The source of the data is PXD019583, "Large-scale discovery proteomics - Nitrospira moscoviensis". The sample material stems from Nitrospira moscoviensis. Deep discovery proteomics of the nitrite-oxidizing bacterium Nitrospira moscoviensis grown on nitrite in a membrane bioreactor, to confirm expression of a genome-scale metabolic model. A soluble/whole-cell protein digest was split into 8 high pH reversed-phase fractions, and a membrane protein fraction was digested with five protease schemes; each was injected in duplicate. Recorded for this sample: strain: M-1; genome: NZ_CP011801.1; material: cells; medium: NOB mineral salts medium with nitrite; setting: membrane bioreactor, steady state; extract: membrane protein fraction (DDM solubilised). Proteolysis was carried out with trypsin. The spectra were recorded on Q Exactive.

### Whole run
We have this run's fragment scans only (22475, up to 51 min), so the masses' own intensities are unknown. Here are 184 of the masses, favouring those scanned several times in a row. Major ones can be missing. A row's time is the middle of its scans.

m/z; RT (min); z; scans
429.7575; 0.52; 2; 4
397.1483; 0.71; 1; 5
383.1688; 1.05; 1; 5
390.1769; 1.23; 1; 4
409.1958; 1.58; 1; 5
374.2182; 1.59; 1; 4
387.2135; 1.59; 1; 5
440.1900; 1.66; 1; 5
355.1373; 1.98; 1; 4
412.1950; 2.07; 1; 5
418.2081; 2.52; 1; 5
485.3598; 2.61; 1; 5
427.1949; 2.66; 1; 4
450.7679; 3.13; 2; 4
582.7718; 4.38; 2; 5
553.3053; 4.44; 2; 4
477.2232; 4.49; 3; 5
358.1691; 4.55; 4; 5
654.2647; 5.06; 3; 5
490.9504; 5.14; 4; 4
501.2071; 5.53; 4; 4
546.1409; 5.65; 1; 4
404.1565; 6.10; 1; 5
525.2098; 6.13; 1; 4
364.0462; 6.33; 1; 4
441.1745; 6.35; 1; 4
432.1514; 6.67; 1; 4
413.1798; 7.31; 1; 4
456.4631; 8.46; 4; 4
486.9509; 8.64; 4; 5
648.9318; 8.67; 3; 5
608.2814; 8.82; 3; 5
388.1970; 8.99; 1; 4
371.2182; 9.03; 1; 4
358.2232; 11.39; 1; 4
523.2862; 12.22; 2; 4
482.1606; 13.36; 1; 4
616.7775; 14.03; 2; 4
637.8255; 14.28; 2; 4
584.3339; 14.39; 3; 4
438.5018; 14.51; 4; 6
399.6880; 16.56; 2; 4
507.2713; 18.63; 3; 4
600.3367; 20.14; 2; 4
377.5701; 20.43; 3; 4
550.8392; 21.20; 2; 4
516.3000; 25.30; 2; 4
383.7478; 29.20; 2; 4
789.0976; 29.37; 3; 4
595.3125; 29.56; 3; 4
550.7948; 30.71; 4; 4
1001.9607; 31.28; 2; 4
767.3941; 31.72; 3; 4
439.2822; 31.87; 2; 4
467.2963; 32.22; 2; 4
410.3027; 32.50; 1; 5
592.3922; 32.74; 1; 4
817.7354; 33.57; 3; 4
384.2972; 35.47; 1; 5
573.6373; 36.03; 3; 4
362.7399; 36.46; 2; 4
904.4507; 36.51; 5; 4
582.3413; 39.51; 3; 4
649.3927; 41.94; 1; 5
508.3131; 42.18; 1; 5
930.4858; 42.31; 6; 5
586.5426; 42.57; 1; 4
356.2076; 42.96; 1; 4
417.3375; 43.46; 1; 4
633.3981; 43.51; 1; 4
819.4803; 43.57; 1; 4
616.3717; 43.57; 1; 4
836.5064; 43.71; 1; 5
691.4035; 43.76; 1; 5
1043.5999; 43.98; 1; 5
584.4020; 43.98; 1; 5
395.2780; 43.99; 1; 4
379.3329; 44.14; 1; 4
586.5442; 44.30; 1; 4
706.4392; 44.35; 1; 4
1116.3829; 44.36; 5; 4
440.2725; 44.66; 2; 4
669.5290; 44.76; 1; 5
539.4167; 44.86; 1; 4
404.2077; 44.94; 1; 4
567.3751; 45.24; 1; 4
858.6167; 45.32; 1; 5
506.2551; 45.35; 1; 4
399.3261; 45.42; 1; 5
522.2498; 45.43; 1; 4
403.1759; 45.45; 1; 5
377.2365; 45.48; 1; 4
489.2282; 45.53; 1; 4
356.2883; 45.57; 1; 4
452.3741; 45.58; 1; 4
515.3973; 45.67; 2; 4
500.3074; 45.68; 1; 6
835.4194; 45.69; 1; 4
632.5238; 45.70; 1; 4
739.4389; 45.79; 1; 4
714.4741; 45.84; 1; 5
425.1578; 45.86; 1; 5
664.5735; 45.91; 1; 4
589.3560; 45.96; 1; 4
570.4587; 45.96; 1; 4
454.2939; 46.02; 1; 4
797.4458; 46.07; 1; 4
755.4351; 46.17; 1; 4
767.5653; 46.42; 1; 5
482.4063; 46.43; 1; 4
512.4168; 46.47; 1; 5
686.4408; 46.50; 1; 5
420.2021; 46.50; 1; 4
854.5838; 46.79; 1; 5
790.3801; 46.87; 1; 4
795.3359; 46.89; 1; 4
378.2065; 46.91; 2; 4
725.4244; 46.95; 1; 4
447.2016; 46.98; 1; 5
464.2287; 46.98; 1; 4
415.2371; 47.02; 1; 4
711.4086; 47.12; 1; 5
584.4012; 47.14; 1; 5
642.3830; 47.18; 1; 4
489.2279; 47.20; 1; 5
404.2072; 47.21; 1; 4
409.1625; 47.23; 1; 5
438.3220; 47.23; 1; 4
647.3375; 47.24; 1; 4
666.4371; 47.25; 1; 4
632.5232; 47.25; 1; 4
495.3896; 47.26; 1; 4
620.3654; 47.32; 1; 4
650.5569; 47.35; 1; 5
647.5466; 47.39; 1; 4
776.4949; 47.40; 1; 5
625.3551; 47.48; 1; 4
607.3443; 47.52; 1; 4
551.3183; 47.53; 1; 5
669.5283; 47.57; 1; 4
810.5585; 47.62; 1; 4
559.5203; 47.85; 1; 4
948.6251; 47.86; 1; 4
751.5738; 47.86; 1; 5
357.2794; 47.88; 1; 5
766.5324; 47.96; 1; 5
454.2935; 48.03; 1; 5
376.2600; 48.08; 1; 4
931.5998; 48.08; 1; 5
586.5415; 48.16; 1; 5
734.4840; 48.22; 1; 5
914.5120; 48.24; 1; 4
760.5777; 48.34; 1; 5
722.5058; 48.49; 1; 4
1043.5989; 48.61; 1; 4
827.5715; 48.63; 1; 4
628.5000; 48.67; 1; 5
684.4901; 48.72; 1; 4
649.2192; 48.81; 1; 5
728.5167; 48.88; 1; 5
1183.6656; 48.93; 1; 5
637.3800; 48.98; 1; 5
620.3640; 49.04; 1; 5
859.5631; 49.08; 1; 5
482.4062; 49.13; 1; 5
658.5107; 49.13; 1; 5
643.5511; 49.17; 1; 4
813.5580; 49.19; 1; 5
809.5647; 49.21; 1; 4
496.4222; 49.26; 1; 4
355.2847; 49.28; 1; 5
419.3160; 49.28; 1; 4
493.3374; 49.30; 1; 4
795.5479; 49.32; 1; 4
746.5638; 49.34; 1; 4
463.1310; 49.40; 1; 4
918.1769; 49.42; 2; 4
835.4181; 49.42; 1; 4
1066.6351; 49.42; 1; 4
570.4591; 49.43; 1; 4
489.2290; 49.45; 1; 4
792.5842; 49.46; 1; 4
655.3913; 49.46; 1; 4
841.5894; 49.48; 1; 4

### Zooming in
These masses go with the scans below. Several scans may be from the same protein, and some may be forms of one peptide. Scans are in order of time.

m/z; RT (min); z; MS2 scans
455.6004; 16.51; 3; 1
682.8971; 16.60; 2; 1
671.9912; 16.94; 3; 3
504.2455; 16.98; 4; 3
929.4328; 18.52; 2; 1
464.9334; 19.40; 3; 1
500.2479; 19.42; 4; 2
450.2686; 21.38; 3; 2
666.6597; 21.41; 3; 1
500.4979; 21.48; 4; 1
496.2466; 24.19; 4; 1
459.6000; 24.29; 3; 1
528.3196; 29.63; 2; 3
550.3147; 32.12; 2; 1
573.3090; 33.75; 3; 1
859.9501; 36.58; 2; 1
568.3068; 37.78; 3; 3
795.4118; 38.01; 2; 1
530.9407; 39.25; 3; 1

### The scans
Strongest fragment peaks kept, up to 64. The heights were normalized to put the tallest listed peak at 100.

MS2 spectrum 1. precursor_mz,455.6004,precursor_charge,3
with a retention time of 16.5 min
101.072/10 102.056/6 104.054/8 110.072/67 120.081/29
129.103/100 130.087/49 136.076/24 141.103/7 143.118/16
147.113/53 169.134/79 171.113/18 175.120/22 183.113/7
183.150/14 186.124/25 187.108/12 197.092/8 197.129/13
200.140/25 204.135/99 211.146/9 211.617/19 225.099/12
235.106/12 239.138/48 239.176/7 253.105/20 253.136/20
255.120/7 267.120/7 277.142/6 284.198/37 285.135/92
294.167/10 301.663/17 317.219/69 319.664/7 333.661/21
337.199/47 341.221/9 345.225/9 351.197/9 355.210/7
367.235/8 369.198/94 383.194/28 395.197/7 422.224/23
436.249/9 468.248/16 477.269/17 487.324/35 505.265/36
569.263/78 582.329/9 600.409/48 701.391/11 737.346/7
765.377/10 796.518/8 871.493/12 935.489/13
Candidate sequences:
1. HRAGM(+15.99)PVLGILGK (0.99)
From: Putative Nitrite oxidoreductase, alpha subunit (NITMOv2_4538, A0A0K2GJY5)
Marked peaks:
immonium M	104.054
immonium H	110.072
y1-H2O+	129.103
y1-NH3+	130.087
int(LG-CO)	143.118
y1+	147.113
int(PV-CO)	169.134
int(LG)	171.113
y2-H2O+	186.124
y2-NH3+	187.108
int(PV)	197.129
y2+	204.135
b4++	211.617
b2-NH3+	277.142
int(LGI)	284.198
b5++	285.135
b2+	294.167
y3+	317.219
b6++	333.661
int(GILG)	341.221
int(PVLG)	367.235
b7++	383.194
b4+	422.224
b9++	468.248
y5+	487.324
b5-CH4SO+	505.265
b5+	569.263
y6+	600.409
b7+	765.377
b9-CH4SO+	871.493
b9+	935.489

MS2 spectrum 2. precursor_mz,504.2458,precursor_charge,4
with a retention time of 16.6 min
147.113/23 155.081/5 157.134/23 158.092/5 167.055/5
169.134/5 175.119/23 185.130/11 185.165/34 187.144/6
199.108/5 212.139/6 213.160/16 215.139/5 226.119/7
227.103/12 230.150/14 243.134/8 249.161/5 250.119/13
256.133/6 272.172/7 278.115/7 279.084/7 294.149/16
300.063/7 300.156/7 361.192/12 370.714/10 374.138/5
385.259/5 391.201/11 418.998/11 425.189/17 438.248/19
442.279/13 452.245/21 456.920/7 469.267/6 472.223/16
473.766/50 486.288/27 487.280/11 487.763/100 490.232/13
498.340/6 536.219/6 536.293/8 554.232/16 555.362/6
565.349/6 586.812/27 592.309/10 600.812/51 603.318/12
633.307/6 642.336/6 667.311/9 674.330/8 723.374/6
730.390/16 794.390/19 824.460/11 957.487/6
Candidate sequences:
1. RLREQGYAPEM(+15.99)IEMM(+15.99)K (0.95)
From: Putative Nitrite oxidoreductase, alpha subunit (NITMOv2_4538, A0A0K2GJY5)
Marked peaks:
y1+	147.113
y2-CH4SO+	230.150
y2+	294.149
y3-CH4SO+	361.192
b6++	370.714
int(PEM(+15.99))	374.138
y3+	425.189
b7++	452.245
b8++	487.763
y4-CH4SO+	490.232
y4-H2O+	536.219
b9++	536.293
y4+	554.232
b10++	600.812
y5-CH4SO+	603.318
y5+	667.311
b11++	674.330
b8-NH3+	957.487

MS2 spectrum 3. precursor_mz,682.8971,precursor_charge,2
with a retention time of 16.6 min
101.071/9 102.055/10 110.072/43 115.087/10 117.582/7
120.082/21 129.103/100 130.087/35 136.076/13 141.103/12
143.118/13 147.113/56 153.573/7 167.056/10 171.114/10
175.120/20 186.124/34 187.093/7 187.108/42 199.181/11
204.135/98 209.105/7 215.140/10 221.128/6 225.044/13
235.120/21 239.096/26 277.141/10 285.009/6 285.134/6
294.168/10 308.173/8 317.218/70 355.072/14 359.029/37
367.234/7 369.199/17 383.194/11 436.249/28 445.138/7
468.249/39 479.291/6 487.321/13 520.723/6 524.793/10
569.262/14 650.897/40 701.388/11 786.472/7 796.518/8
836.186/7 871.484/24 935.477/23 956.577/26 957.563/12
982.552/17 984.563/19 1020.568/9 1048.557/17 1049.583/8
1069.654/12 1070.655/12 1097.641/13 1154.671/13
Same neutral mass as scan 1, at another charge and at about the same time. Recurring here: scan 1's b5+, b7++, b9+, b9++, y1+, y2+, y3+ and y5+.
Candidate sequences:
1. HRAGM(+15.99)PVLGILGK (0.99)
From: Putative Nitrite oxidoreductase, alpha subunit (NITMOv2_4538, A0A0K2GJY5)
Marked peaks:
immonium H	110.072
y1-H2O+	129.103
y1-NH3+	130.087
y1+	147.113
y2-H2O+	186.124
y2-NH3+	187.108
y2+	204.135
b2-NH3+	277.141
b2+	294.168
y3+	317.218
int(PVLG)	367.234
b7++	383.194
b9++	468.249
y5+	487.321
b10++	524.793
b5+	569.262
precursor-CH4SO++	650.897
b7-CH4SO+	701.388
y8+	796.518
b9-CH4SO+	871.484
b9+	935.477
b10+	1048.557

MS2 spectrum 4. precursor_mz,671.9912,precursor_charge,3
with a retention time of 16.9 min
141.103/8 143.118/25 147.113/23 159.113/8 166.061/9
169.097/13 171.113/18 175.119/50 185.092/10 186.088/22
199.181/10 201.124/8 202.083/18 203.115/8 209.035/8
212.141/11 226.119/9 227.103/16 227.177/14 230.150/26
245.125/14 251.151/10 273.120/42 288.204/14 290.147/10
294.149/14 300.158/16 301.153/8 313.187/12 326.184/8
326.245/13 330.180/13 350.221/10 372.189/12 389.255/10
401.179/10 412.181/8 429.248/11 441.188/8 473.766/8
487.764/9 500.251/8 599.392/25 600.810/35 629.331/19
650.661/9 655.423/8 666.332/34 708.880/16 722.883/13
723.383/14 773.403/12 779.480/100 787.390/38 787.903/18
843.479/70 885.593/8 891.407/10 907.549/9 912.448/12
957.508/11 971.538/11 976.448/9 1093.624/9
Same neutral mass as scan 2, at another charge and at about the same time. A modification may sit on another residue here, which would move the fragments between the two sites. The peaks in common include scan 2's b8++, b10++, y1+ and y2+.
Candidate sequences:
1. RLREQGYAPEMIEM(+15.99)M(+15.99)K (0.90)
From: Putative Nitrite oxidoreductase, alpha subunit (NITMOv2_4538, A0A0K2GJY5)
Marked peaks:
y1+	147.113
y2-CH4SO+	230.150
y2+	294.149
y3+	441.188
b8++	487.764
b10++	600.810
precursor-CH4SO+++	650.661
b11++	666.332
b12++	722.883
b6-NH3+	723.383
b13++	787.390
b8-NH3+	957.508
y8-CH4SO+	976.448
Probable second peptide in the scan: VSGGAQPM(+15.99)PLTLR (2+, m/z 671.86): y1+ 175.119, y2+ 288.204, b4+ 301.153, b5+ 372.189, y3+ 389.255, b6+ 500.251, y5+ 599.392, y7+ 843.479, y8+ 971.538

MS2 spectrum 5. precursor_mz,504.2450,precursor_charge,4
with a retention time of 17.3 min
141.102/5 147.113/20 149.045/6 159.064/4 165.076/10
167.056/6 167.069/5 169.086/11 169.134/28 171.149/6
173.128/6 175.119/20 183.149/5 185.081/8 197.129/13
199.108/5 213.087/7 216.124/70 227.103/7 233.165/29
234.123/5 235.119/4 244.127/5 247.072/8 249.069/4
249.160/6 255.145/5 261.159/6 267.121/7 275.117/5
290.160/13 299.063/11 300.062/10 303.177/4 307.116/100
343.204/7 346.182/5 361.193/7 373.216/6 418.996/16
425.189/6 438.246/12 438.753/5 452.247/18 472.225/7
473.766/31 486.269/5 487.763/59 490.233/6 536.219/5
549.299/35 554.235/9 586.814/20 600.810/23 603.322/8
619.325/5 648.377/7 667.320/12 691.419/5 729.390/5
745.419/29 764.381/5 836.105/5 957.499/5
Candidate sequences:
1. RLREQGYAPEM(+15.99)IEMM(+15.99)K (0.45)
2. RLREQGYAPEM(+15.99)IEM(+15.99)MK (0.45)
These differ only in where the modification sits.
From: Putative Nitrite oxidoreductase, alpha subunit (NITMOv2_4538, A0A0K2GJY5)
Marked peaks (first sequence):
y1+	147.113
y3-CH4SO+	361.193
y3+	425.189
b7++	452.247
b8++	487.763
y4-CH4SO+	490.233
y4-H2O+	536.219
y4+	554.235
b10++	600.810
y5-CH4SO+	603.322
y5+	667.320
b8-NH3+	957.499

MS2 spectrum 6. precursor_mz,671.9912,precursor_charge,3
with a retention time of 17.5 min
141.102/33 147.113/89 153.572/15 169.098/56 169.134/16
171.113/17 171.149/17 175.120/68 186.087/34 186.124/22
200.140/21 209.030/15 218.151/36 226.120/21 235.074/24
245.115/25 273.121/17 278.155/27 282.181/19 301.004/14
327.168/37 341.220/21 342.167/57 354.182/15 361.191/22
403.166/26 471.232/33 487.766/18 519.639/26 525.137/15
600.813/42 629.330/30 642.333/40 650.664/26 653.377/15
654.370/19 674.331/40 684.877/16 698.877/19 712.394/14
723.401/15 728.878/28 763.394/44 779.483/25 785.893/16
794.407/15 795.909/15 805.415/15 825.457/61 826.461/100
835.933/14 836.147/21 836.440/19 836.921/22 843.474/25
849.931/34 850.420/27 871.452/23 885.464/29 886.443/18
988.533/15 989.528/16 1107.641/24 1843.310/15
Same precursor as scan 4. A modification may sit on another residue here, which would move the fragments between the two sites. Recurring here: that scan's b8++, b10++ and y1+.
Candidate sequences:
1. RLREQGYAPEM(+15.99)IEM(+15.99)MK (0.85)
From: Putative Nitrite oxidoreductase, alpha subunit (NITMOv2_4538, A0A0K2GJY5)
Marked peaks:
y1+	147.113
y2+	278.155
y3-CH4SO+	361.191
b8++	487.766
b10++	600.813
precursor-CH4SO+++	650.664
b11++	674.331

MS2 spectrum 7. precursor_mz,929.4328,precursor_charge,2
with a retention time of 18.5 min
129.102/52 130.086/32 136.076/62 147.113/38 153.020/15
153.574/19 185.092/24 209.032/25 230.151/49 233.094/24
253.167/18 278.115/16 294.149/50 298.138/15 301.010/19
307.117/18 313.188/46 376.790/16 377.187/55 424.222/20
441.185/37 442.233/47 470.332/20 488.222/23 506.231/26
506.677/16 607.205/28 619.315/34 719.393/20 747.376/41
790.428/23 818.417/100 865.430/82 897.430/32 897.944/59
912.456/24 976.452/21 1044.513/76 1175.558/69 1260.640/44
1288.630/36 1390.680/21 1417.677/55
Relative to scan 4, the neutral mass is about 156.10 Da lighter. Shared peaks include that scan's y1+, y2+ and y3+.
Candidate sequences:
1. LREQGYAPEMIEM(+15.99)M(+15.99)K (0.99)
From: Putative Nitrite oxidoreductase, alpha subunit (NITMOv2_4538, A0A0K2GJY5)
Marked peaks:
y1-H2O+	129.102
y1-NH3+	130.086
immonium Y	136.076
y1+	147.113
y2-CH4SO+	230.151
b2-NH3+	253.167
y2+	294.149
int(APE)	298.138
y3-CH4SO+	377.187
y3+	441.185
y4-CH4SO+	506.231
y5-CH4SO+	619.315
b6+	747.376
b7+	818.417
precursor-CH4SO++	897.430
y8-CH4SO+	976.452
b9+	1044.513
b10+	1175.558
a11+	1260.640
b11+	1288.630
b12+	1417.677

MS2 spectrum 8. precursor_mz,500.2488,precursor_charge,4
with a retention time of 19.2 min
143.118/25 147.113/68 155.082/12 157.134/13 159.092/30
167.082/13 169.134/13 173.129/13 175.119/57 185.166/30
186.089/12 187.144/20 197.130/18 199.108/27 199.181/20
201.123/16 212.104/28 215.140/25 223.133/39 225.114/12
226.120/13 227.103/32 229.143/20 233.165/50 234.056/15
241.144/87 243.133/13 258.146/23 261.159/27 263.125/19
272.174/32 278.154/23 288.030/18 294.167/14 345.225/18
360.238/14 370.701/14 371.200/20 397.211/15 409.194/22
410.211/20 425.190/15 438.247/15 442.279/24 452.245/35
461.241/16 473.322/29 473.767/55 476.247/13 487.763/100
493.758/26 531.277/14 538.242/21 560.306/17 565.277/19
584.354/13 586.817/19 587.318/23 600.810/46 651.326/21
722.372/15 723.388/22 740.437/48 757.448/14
Relative to scan 4, this peptide measures about 15.99 Da lighter. The peaks in common include that scan's b8++, b10++ and y1+.
Candidate sequences:
1. RLREQGYAPEM(+15.99)IEMMK (0.98)
From: Putative Nitrite oxidoreductase, alpha subunit (NITMOv2_4538, A0A0K2GJY5)
Marked peaks:
y1+	147.113
y2+	278.154
y3+	409.194
b7++	452.245
b8++	487.763
y4+	538.242
b10++	600.810
y5+	651.326
b6-NH3+	723.388

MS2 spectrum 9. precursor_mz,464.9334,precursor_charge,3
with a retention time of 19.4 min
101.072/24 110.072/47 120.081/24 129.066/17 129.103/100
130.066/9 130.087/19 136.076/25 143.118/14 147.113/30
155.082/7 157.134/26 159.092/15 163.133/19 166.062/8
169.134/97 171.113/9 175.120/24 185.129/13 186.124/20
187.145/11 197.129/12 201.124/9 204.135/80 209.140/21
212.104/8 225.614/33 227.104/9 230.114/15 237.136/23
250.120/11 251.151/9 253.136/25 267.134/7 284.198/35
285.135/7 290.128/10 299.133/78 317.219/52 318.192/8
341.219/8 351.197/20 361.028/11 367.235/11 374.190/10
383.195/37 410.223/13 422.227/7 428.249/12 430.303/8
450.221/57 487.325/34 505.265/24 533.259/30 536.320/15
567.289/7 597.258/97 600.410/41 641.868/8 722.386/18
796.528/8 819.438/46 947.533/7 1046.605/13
Relative to scan 3, the neutral mass is about 28.00 Da heavier. The peaks in common include scan 3's y1+, y2+, y3+, y5+ and y8+. Moved by the same mass: that scan's b5+ to 597.258.
Candidate sequences:
1. (+27.99)-HRAGM(+15.99)PVLGILGK (0.90)
From: Putative Nitrite oxidoreductase, alpha subunit (NITMOv2_4538, A0A0K2GJY5)
Marked peaks:
immonium H	110.072
y1-H2O+	129.103
y1-NH3+	130.087
y1+	147.113
b1+	166.062
y2-H2O+	186.124
y2+	204.135
b4++	225.614
int(LGI)	284.198
b5-H2O++	290.128
b5++	299.133
y3+	317.219
int(GILG)	341.219
int(PVLG)	367.235
a4+	422.227
y4+	430.303
b4+	450.221
y5+	487.325
b5-CH4SO+	533.259
y11++	536.320
b5+	597.258
y6+	600.410
y8+	796.528

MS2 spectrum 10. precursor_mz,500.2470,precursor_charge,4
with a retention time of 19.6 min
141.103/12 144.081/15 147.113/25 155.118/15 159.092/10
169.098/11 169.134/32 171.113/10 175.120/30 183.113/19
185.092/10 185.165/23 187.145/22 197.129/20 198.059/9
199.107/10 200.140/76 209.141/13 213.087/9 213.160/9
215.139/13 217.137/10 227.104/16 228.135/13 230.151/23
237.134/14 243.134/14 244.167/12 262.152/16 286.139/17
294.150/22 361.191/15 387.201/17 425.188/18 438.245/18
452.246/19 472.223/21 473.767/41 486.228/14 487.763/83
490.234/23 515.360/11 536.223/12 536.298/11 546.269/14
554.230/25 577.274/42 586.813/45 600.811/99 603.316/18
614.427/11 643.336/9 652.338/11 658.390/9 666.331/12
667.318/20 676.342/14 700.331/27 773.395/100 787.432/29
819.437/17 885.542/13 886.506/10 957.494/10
The same precursor as scan 8 and at about the same time. A modification may sit on another residue here, which would move the fragments between the two sites. Recurring here: scan 8's b7++, b8++, b10++ and y1+.
Candidate sequences:
1. RLREQGYAPEMIEMM(+15.99)K (0.95)
2. RLREQGYAPEMIEM(+15.99)MK (0.05)
These differ only in where the modification sits.
From: Putative Nitrite oxidoreductase, alpha subunit (NITMOv2_4538, A0A0K2GJY5)
Marked peaks (first sequence):
y1+	147.113
y2-CH4SO+	230.151
y2+	294.150
y3-CH4SO+	361.191
y3+	425.188
b7++	452.246
b8++	487.763
y4-CH4SO+	490.234
y4-H2O+	536.223
y4+	554.230
b10++	600.811
y5-CH4SO+	603.316
b11++	666.331
y5+	667.318
b8-NH3+	957.494

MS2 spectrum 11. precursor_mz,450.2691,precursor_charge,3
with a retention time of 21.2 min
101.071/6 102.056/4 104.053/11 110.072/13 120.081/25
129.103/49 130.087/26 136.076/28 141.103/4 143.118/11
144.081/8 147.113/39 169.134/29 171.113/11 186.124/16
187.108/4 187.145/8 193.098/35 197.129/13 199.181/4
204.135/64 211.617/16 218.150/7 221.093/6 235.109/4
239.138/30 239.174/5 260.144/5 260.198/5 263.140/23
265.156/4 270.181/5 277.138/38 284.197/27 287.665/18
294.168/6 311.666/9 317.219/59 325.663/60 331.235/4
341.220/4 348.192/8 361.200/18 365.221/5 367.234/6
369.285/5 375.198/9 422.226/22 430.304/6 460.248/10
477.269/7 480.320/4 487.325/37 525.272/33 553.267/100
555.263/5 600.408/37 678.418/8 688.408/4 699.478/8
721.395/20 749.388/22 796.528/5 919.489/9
Compared with scan 1, the neutral mass is about 15.99 Da lighter. Recurring here: that scan's b2+, b4+, b4++, y1+, y2+, y3+, y5+ and y6+. Moved by the same mass, divided by the ion's charge: that scan's b5+ to 553.267, b5++ to 277.138, b6++ to 325.663, b7+ to 749.388, b7++ to 375.198.
Candidate sequences:
1. HRAGMPVLGILGK (0.99)
From: Putative Nitrite oxidoreductase, alpha subunit (NITMOv2_4538, A0A0K2GJY5)
Marked peaks:
immonium M	104.053
immonium H	110.072
y1-H2O+	129.103
y1-NH3+	130.087
int(LG-CO)	143.118
y1+	147.113
int(PV-CO)	169.134
int(LG)	171.113
y2-H2O+	186.124
y2-NH3+	187.108
int(PV)	197.129
y2+	204.135
b4++	211.617
int(VLG)	270.181
b5++	277.138
int(LGI)	284.197
b2+	294.168
y3+	317.219
b6++	325.663
int(GILG)	341.220
int(PVLG)	367.234
b7++	375.198
b4+	422.226
y4+	430.304
b9++	460.248
int(PVLGI)	480.320
y5+	487.325
a5+	525.272
b5+	553.267
y6+	600.408
y7+	699.478
a7+	721.395
b7+	749.388
y8+	796.528
b9+	919.489

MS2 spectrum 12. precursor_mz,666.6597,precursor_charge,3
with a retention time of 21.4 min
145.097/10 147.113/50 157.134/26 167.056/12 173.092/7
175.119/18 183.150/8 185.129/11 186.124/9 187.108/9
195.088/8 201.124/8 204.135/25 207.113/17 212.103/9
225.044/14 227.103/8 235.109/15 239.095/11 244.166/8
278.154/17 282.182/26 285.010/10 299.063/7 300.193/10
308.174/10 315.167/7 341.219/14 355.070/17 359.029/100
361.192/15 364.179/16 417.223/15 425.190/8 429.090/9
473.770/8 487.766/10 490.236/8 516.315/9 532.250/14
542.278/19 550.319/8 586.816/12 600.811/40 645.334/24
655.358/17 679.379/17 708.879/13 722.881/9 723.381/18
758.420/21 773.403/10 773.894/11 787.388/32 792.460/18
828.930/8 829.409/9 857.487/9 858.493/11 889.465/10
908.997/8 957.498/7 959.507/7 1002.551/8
The same neutral mass as scan 10, at another charge, but 2 min later. A modification may sit on another residue here, which would move the fragments between the two sites. Shared peaks include scan 10's b8++, b10++, y1+ and y3+.
Candidate sequences:
1. RLREQGYAPEMIEM(+15.99)MK (0.80)
2. RLREQGYAPEMIEMM(+15.99)K (0.05)
These differ only in where the modification sits.
From: Putative Nitrite oxidoreductase, alpha subunit (NITMOv2_4538, A0A0K2GJY5)
Marked peaks (first sequence):
y1+	147.113
y2+	278.154
y3-CH4SO+	361.192
y3+	425.190
b8++	487.766
y4-CH4SO+	490.236
b10++	600.811
b13++	787.388
b8-NH3+	957.498
Probable second peptide in the scan: AIYKRPEDGIVLIDQNR (3+, m/z 667.37): y1+ 175.119, b2+ 185.129, y3+ 417.223, y4+ 532.250, y5+ 645.334, y6+ 758.420, y7+ 857.487

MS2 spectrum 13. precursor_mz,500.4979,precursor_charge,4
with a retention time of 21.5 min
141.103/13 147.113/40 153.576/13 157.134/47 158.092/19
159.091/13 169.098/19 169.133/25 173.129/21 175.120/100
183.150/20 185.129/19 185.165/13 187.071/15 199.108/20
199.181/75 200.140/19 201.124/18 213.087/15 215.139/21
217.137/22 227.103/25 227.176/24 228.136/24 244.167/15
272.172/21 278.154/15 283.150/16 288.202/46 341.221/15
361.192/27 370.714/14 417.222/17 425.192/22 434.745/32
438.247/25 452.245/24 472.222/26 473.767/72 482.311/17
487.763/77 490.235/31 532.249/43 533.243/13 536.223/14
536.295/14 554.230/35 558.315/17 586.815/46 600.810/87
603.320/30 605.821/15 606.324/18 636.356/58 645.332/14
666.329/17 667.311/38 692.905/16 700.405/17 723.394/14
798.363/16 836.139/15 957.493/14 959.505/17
Candidate sequences:
1. RLREQGYAPEMIEM(+15.99)MK via the M+1 peak (0.85)
2. RLREQGYAPEMIEMM(+15.99)K via the M+1 peak (0.10)
These differ only in where the modification sits.
From: Putative Nitrite oxidoreductase, alpha subunit (NITMOv2_4538, A0A0K2GJY5)
Marked peaks (first sequence):
y1+	147.113
y2+	278.154
y3-CH4SO+	361.192
b6++	370.714
y3+	425.192
b7++	452.245
b8++	487.763
y4-CH4SO+	490.235
y4-H2O+	536.223
b9++	536.295
y4+	554.230
b10++	600.810
y5-CH4SO+	603.320
b11++	666.329
y5+	667.311
b6-NH3+	723.394
y6+	798.363
b8-NH3+	957.493

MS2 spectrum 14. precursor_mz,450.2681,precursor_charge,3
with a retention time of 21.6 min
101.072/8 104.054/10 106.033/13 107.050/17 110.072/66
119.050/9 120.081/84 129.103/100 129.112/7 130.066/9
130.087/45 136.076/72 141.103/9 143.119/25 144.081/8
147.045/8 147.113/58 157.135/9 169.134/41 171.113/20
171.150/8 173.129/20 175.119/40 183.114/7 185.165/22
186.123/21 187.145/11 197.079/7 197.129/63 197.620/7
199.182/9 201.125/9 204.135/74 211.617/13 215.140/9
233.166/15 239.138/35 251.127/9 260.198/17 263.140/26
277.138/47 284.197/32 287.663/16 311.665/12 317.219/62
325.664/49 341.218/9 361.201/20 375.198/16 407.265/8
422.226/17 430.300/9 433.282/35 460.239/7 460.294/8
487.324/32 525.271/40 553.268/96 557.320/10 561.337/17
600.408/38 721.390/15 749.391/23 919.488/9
The same precursor as scan 11 and at about the same time. Recurring here: scan 11's b7++, b9+, y1+, y2+, y3+, y4+, y5+ and y6+.
Candidate sequences:
1. HRAGMPVLGILGK (0.99)
From: Putative Nitrite oxidoreductase, alpha subunit (NITMOv2_4538, A0A0K2GJY5)
Marked peaks:
immonium M	104.054
immonium H	110.072
y1-H2O+	129.103
y1-NH3+	130.087
y1+	147.113
y2-H2O+	186.123
y2+	204.135
b4++	211.617
b5++	277.138
int(LGI)	284.197
y3+	317.219
b6++	325.664
int(GILG)	341.218
b7++	375.198
b4+	422.226
y4+	430.300
y5+	487.324
a5+	525.271
b5+	553.268
y6+	600.408
a7+	721.390
b7+	749.391
b9+	919.488

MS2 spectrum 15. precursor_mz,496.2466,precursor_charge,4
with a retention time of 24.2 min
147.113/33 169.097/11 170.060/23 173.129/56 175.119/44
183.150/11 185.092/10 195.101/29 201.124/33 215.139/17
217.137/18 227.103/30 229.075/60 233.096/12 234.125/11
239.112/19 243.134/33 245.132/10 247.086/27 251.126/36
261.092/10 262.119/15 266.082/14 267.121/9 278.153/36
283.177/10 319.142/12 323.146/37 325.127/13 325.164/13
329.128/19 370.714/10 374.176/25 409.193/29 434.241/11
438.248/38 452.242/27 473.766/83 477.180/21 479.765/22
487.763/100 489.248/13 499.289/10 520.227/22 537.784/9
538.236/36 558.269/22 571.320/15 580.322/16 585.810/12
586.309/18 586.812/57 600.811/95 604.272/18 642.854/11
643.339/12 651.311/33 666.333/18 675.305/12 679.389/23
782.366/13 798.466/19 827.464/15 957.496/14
Compared with scan 10, the neutral mass is about 16.00 Da lighter. Shared peaks include scan 10's b7++, b8++, b10++, b11++ and y1+. Shifted by that mass: that scan's y2+ to 278.153, y3+ to 409.193, y4+ to 538.236, y5+ to 651.311.
Candidate sequences:
1. RLREQGYAPEMIEMMK (0.99)
From: Putative Nitrite oxidoreductase, alpha subunit (NITMOv2_4538, A0A0K2GJY5)
Marked peaks:
y1+	147.113
y2+	278.153
b6++	370.714
int(EMI)	374.176
y3+	409.193
b7++	452.242
b8++	487.763
y4-H2O+	520.227
y4+	538.236
b10++	600.811
y5+	651.311
b11++	666.333
y6+	782.366
b8-NH3+	957.496

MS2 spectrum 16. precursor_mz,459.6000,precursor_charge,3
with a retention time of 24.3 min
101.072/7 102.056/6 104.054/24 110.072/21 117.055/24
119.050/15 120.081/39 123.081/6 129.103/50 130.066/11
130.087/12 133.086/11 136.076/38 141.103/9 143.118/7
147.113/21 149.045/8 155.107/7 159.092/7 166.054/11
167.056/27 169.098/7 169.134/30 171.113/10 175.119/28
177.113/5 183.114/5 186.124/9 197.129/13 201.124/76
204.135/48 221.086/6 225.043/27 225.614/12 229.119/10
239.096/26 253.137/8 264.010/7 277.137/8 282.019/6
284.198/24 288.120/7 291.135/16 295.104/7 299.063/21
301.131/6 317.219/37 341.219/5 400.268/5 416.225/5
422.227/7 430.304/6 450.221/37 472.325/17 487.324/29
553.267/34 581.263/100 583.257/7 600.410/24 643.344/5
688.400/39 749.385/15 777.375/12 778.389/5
Against scan 9, this peptide measures about 16.00 Da lighter. Shared peaks include that scan's b4+, b4++, y1+, y2+, y3+, y4+, y5+ and y6+. Shifted by that mass, divided by the ion's charge: scan 9's b5+ to 581.263, b5++ to 291.135.
Candidate sequences:
1. (+27.99)-HRAGMPVLGILGK (0.70)
From: Putative Nitrite oxidoreductase, alpha subunit (NITMOv2_4538, A0A0K2GJY5), if the peptide is right
Marked peaks:
immonium M	104.054
immonium H	110.072
y1-H2O+	129.103
y1-NH3+	130.087
y1+	147.113
y2-H2O+	186.124
y2+	204.135
b4++	225.614
int(LGI)	284.198
b5++	291.135
y3+	317.219
int(GILG)	341.219
a4+	422.227
y4+	430.304
b4+	450.221
y5+	487.324
a5+	553.267
b5+	581.263
y6+	600.410

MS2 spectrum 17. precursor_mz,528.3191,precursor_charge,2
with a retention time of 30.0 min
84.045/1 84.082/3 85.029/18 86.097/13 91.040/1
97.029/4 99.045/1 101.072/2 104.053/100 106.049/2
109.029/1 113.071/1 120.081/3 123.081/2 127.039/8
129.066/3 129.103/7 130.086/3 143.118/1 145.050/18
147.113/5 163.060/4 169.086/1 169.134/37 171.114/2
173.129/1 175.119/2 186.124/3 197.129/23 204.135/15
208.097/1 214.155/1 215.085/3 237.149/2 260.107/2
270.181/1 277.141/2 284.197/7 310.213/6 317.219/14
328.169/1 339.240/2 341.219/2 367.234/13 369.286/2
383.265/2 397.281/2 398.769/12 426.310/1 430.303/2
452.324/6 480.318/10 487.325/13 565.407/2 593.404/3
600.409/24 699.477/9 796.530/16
Against scan 14, this peptide measures about 293.16 Da lighter. Shared peaks include scan 14's y1+, y2+, y3+, y4+, y5+ and y6+. Shifted by that mass: scan 14's b4+ to 129.066 (b2+ here), b5+ to 260.107 (b3+ here).
Candidate sequences:
1. AGMPVLGILGK (0.99)
From: Putative Nitrite oxidoreductase, alpha subunit (NITMOv2_4538, A0A0K2GJY5)
Marked peaks:
immonium K-NH3	84.082
immonium L/I	86.097
a2+	101.072
immonium M	104.053
b2+	129.066
y1-H2O+	129.103
y1-NH3+	130.086
int(LG-CO)	143.118
y1+	147.113
int(PV-CO)	169.134
int(LG)	171.114
y2-H2O+	186.124
int(PV)	197.129
y2+	204.135
b3+	260.107
int(VLG)	270.181
int(LGI)	284.197
int(PVL)	310.213
y3+	317.219
int(MPV)	328.169
int(GILG)	341.219
int(PVLG)	367.234
int(VLGI)	383.265
int(LGIL)	397.281
y8++	398.769
y4+	430.303
int(PVLGI)	480.318
y5+	487.325
int(PVLGIL)	593.404
y6+	600.409
y7+	699.477
y8+	796.530

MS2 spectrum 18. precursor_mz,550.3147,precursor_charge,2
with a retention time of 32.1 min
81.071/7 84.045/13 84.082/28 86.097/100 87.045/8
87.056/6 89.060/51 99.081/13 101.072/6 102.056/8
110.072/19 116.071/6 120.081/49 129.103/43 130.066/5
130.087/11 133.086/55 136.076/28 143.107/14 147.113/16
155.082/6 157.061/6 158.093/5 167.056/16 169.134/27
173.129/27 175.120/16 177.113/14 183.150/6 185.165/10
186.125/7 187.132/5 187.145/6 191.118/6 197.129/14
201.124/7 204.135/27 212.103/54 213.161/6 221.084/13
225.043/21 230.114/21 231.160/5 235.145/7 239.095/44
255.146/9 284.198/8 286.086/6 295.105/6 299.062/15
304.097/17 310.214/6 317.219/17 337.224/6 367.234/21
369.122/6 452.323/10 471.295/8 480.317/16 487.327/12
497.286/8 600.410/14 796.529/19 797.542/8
Against scan 9, this peptide measures about 293.16 Da lighter. Recurring here: scan 9's y1+, y2+, y3+, y5+, y6+ and y8+. Moved by the same mass: that scan's b4+ to 157.061 (b2+ here), b5+ to 304.097 (b3+ here).
Candidate sequences:
1. (+27.99)-AGM(+15.99)PVLGILGK (0.80)
From: Putative Nitrite oxidoreductase, alpha subunit (NITMOv2_4538, A0A0K2GJY5), if the peptide is right
Marked peaks:
immonium K-NH3	84.082
immonium L/I	86.097
y1-H2O+	129.103
y1-NH3+	130.087
y1+	147.113
b2+	157.061
y2-H2O+	186.125
y2+	204.135
int(LGI)	284.198
b3-H2O+	286.086
b3+	304.097
int(PVL)	310.214
y3+	317.219
int(PVLG)	367.234
int(PVLGI)	480.317
y5+	487.327
y6+	600.410
y8+	796.529

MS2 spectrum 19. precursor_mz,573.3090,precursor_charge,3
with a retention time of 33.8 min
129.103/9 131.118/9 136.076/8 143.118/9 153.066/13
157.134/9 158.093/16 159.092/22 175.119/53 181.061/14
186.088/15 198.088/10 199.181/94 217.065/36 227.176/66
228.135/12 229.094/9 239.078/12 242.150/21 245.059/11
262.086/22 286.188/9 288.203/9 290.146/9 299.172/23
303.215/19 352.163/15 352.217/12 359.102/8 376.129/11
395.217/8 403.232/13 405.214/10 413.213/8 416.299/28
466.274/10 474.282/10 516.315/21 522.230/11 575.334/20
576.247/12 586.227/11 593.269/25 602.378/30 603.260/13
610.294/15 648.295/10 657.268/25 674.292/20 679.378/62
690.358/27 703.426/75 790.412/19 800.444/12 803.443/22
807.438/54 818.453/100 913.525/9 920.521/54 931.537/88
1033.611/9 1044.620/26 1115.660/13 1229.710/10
Candidate sequences:
1. M(+15.99)NGGINALLDTWIRK (0.99)
From: Putative Nitrite oxidoreductase, alpha subunit (NITMOv2_4538, A0A0K2GJY5)
Marked peaks:
y1-H2O+	129.103
immonium W	159.092
b2-CH4SO+	198.088
int(GGI)	228.135
int(NGG)	229.094
b2-NH3+	245.059
b2+	262.086
y2-NH3+	286.188
int(INA)	299.172
y2+	303.215
y5++	352.217
b4-NH3+	359.102
b4+	376.129
y3+	416.299
y7++	466.274
b6-NH3+	586.227
y4+	602.378
b6+	603.260
b7-CH4SO+	610.294
b7-NH3+	657.268
b7+	674.292
y5+	703.426
y6-H2O+	800.444
y6+	818.453
y7-H2O+	913.525
y7+	931.537
y8+	1044.620
y9+	1115.660
y10+	1229.710
Probable second peptide in the scan: LLIQYLIDR (2+, m/z 573.85): y1+ 175.119, b2+ 227.176, y2+ 290.146, y3+ 403.232, y4+ 516.315, y5+ 679.378, y6+ 807.438, y7+ 920.521, y8+ 1033.611

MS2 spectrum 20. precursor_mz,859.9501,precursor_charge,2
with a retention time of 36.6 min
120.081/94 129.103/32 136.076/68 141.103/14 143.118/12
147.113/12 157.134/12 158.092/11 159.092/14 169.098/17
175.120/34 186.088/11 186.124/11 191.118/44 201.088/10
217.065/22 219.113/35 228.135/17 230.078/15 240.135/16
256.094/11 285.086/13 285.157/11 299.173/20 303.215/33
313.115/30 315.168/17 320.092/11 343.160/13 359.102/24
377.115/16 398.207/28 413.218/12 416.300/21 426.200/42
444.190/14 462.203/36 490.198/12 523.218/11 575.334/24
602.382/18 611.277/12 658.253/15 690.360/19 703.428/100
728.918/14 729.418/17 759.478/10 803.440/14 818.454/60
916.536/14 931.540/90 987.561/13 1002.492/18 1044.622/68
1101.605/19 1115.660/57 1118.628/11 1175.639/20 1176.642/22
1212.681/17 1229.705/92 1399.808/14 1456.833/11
Compared with scan 19, this peptide measures about 0.98 Da heavier. Recurring here: that scan's y3+, y4+, y5+, y6+, y7+, y8+, y9+ and y10+. Shifted by that mass: scan 19's b4+ to 377.115.
Candidate sequences:
1. M(+15.99)N(+0.98)GGINALLDTWIRK (0.99)
From: Putative Nitrite oxidoreductase, alpha subunit (NITMOv2_4538, A0A0K2GJY5)
Marked peaks:
y1-H2O+	129.103
y1+	147.113
int(NA-CO)	158.092
immonium W	159.092
int(NA)	186.088
int(IN)	228.135
int(N(+0.98)GG)	230.078
b3-CH4SO+	256.094
int(GIN)	285.157
int(INA)	299.173
y2+	303.215
b4-CH4SO+	313.115
b3+	320.092
int(N(+0.98)GGI)	343.160
b4-H2O+	359.102
b4+	377.115
y3+	416.300
b5-CH4SO+	426.200
a5+	462.203
b5+	490.198
y4+	602.382
b7-CH4SO+	611.277
b7-NH3+	658.253
y5+	703.428
y13++	728.918
y13++ isotope	729.418
y6+	818.454
y7+	931.540
y8+	1044.622
y9+	1115.660
y10-NH3+	1212.681
y10+	1229.705
y12+	1399.808
y13+	1456.833

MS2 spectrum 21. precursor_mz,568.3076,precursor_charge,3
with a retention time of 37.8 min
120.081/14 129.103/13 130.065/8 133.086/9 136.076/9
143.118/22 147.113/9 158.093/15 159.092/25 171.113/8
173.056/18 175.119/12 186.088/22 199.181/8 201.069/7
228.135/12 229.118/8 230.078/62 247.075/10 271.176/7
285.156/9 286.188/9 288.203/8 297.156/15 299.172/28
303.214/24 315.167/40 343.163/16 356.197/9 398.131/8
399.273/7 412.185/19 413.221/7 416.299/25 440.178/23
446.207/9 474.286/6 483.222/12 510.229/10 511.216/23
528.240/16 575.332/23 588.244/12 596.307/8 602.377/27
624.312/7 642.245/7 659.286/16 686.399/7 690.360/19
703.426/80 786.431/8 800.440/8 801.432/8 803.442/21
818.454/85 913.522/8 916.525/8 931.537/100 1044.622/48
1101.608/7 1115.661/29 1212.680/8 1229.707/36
Against scan 20, this peptide measures about 15.98 Da lighter. Recurring here: scan 20's y3+, y4+, y5+, y6+, y7+, y8+, y9+ and y10+.
Candidate sequences:
1. MN(+0.98)GGINALLDTWIRK (0.99)
From: Putative Nitrite oxidoreductase, alpha subunit (NITMOv2_4538, A0A0K2GJY5)
Marked peaks:
y1-H2O+	129.103
int(GI-CO)	143.118
y1+	147.113
int(NA-CO)	158.093
immonium W	159.092
int(GI)	171.113
int(N(+0.98)G)	173.056
int(NA)	186.088
int(IN)	228.135
int(LD)	229.118
int(N(+0.98)GG)	230.078
b2+	247.075
int(GIN)	285.156
y2-NH3+	286.188
int(INA)	299.172
y2+	303.214
int(N(+0.98)GGI)	343.163
int(GINA)	356.197
y3-NH3+	399.273
y3+	416.299
b6+	588.244
y4+	602.377
b7+	659.286
y5-NH3+	686.399
y5+	703.426
y14++	786.431
y6-H2O+	800.440
y6-NH3+	801.432
y6+	818.454
y7-H2O+	913.522
y7+	931.537
y8+	1044.622
y9+	1115.661
y10-NH3+	1212.680
y10+	1229.707

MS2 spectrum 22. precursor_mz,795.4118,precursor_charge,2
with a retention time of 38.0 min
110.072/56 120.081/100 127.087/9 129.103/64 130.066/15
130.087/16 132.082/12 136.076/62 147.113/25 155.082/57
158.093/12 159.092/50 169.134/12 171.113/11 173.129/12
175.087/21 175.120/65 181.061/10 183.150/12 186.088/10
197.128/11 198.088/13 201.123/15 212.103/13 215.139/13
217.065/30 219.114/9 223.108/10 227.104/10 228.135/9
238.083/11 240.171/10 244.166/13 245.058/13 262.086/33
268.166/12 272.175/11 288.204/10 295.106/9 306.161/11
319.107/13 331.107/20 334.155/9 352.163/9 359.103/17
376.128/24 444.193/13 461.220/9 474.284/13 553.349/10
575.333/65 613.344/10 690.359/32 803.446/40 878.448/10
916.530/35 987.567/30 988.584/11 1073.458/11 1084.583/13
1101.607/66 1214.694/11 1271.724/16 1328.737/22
Against scan 19, the neutral mass is about 128.10 Da lighter. Shared peaks include scan 19's b2+ and b4+. Shifted by that mass: that scan's y2+ to 175.120 (y1+ here), y3+ to 288.204 (y2+ here), y4+ to 474.284 (y3+ here), y5+ to 575.333 (y4+ here), y6+ to 690.359 (y5+ here).
Candidate sequences:
1. M(+15.99)NGGINALLDTWIR (0.99)
From: Putative Nitrite oxidoreductase, alpha subunit (NITMOv2_4538, A0A0K2GJY5)
Marked peaks:
y1-NH3+	158.093
immonium W	159.092
int(GI)	171.113
y1+	175.120
int(NA)	186.088
b2-CH4SO+	198.088
int(IN)	228.135
b2-NH3+	245.058
b2+	262.086
y2+	288.204
b3+	319.107
b4-NH3+	359.103
b4+	376.128
y3+	474.284
y4+	575.333
y5+	690.359
y6+	803.446
y7+	916.530
y8+	987.567
y9-NH3+	1084.583
y9+	1101.607
y10+	1214.694
y11+	1271.724
y12+	1328.737

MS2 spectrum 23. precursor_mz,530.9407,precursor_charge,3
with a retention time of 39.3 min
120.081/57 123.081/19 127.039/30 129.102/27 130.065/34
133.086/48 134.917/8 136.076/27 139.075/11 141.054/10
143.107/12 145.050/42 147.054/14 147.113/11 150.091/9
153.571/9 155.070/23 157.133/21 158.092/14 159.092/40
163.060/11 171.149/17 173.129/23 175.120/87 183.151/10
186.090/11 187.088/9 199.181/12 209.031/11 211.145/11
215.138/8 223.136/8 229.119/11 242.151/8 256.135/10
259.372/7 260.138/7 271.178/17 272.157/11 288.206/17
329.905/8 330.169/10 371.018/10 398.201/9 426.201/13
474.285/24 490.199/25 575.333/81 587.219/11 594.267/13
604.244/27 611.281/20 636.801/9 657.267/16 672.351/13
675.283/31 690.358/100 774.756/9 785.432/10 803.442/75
Compared with scan 22, the neutral mass is about 0.99 Da heavier. Recurring here: that scan's y1+, y2+, y3+, y4+, y5+ and y6+.
Candidate sequences:
1. M(+15.99)N(+0.98)GGINALLDTWIR (0.90)
From: Putative Nitrite oxidoreductase, alpha subunit (NITMOv2_4538, A0A0K2GJY5)
Marked peaks:
y1-NH3+	158.092
immonium W	159.092
y1+	175.120
int(NA)	186.090
int(LD)	229.119
y2-NH3+	271.178
y2+	288.206
int(LDT)	330.169
b5-CH4SO+	426.201
y3+	474.285
b5+	490.199
y4+	575.333
b6-NH3+	587.219
b6+	604.244
b7-CH4SO+	611.281
b7-H2O+	657.267
y5-H2O+	672.351
b7+	675.283
y5+	690.358
y6-H2O+	785.432
y6+	803.442

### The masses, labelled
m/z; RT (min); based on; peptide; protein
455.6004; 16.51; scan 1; HRAGM(+15.99)PVLGILGK; Putative Nitrite oxidoreductase, alpha subunit (A0A0K2GJY5)
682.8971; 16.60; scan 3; HRAGM(+15.99)PVLGILGK; Putative Nitrite oxidoreductase, alpha subunit (A0A0K2GJY5)
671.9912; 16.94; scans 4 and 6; RLREQGYAPEMIEM(+15.99)M(+15.99)K; Putative Nitrite oxidoreductase, alpha subunit (A0A0K2GJY5)
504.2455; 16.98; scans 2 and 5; RLREQGYAPEM(+15.99)IEMM(+15.99)K; Putative Nitrite oxidoreductase, alpha subunit (A0A0K2GJY5)
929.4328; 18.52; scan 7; LREQGYAPEMIEM(+15.99)M(+15.99)K; Putative Nitrite oxidoreductase, alpha subunit (A0A0K2GJY5)
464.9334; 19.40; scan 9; (+27.99)-HRAGM(+15.99)PVLGILGK; Putative Nitrite oxidoreductase, alpha subunit (A0A0K2GJY5)
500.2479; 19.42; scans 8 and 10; RLREQGYAPEM(+15.99)IEMMK; Putative Nitrite oxidoreductase, alpha subunit (A0A0K2GJY5)
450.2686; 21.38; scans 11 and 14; HRAGMPVLGILGK; Putative Nitrite oxidoreductase, alpha subunit (A0A0K2GJY5)
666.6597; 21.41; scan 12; RLREQGYAPEMIEM(+15.99)MK (site uncertain); Putative Nitrite oxidoreductase, alpha subunit (A0A0K2GJY5)
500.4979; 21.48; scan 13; RLREQGYAPEMIEM(+15.99)MK via the M+1 peak (site uncertain); Putative Nitrite oxidoreductase, alpha subunit (A0A0K2GJY5)
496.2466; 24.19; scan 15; RLREQGYAPEMIEMMK; Putative Nitrite oxidoreductase, alpha subunit (A0A0K2GJY5)
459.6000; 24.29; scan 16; (+27.99)-HRAGMPVLGILGK (uncertain); Putative Nitrite oxidoreductase, alpha subunit (A0A0K2GJY5), if the peptide is right
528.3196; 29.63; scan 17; AGMPVLGILGK; Putative Nitrite oxidoreductase, alpha subunit (A0A0K2GJY5)
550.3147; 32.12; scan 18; (+27.99)-AGM(+15.99)PVLGILGK (uncertain); Putative Nitrite oxidoreductase, alpha subunit (A0A0K2GJY5), if the peptide is right
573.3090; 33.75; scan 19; M(+15.99)NGGINALLDTWIRK; Putative Nitrite oxidoreductase, alpha subunit (A0A0K2GJY5)
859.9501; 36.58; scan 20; M(+15.99)N(+0.98)GGINALLDTWIRK; Putative Nitrite oxidoreductase, alpha subunit (A0A0K2GJY5)
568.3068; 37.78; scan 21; MN(+0.98)GGINALLDTWIRK; Putative Nitrite oxidoreductase, alpha subunit (A0A0K2GJY5)
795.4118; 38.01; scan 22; M(+15.99)NGGINALLDTWIR; Putative Nitrite oxidoreductase, alpha subunit (A0A0K2GJY5)
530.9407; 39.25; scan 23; M(+15.99)N(+0.98)GGINALLDTWIR; Putative Nitrite oxidoreductase, alpha subunit (A0A0K2GJY5)

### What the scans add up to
- Scans 1, 2, 3, 4, 5, 6, 7, 8, 9, 10, 11, 12, 13, 14, 15, 17, 19, 20, 21, 22 and 23: 6 peptides of Putative Nitrite oxidoreductase, alpha subunit (NITMOv2_4538, A0A0K2GJY5). These scans cover residues 200-215, 224-236 and 242-256 of its 1145 residues. Scans 16 and 18 may belong here too.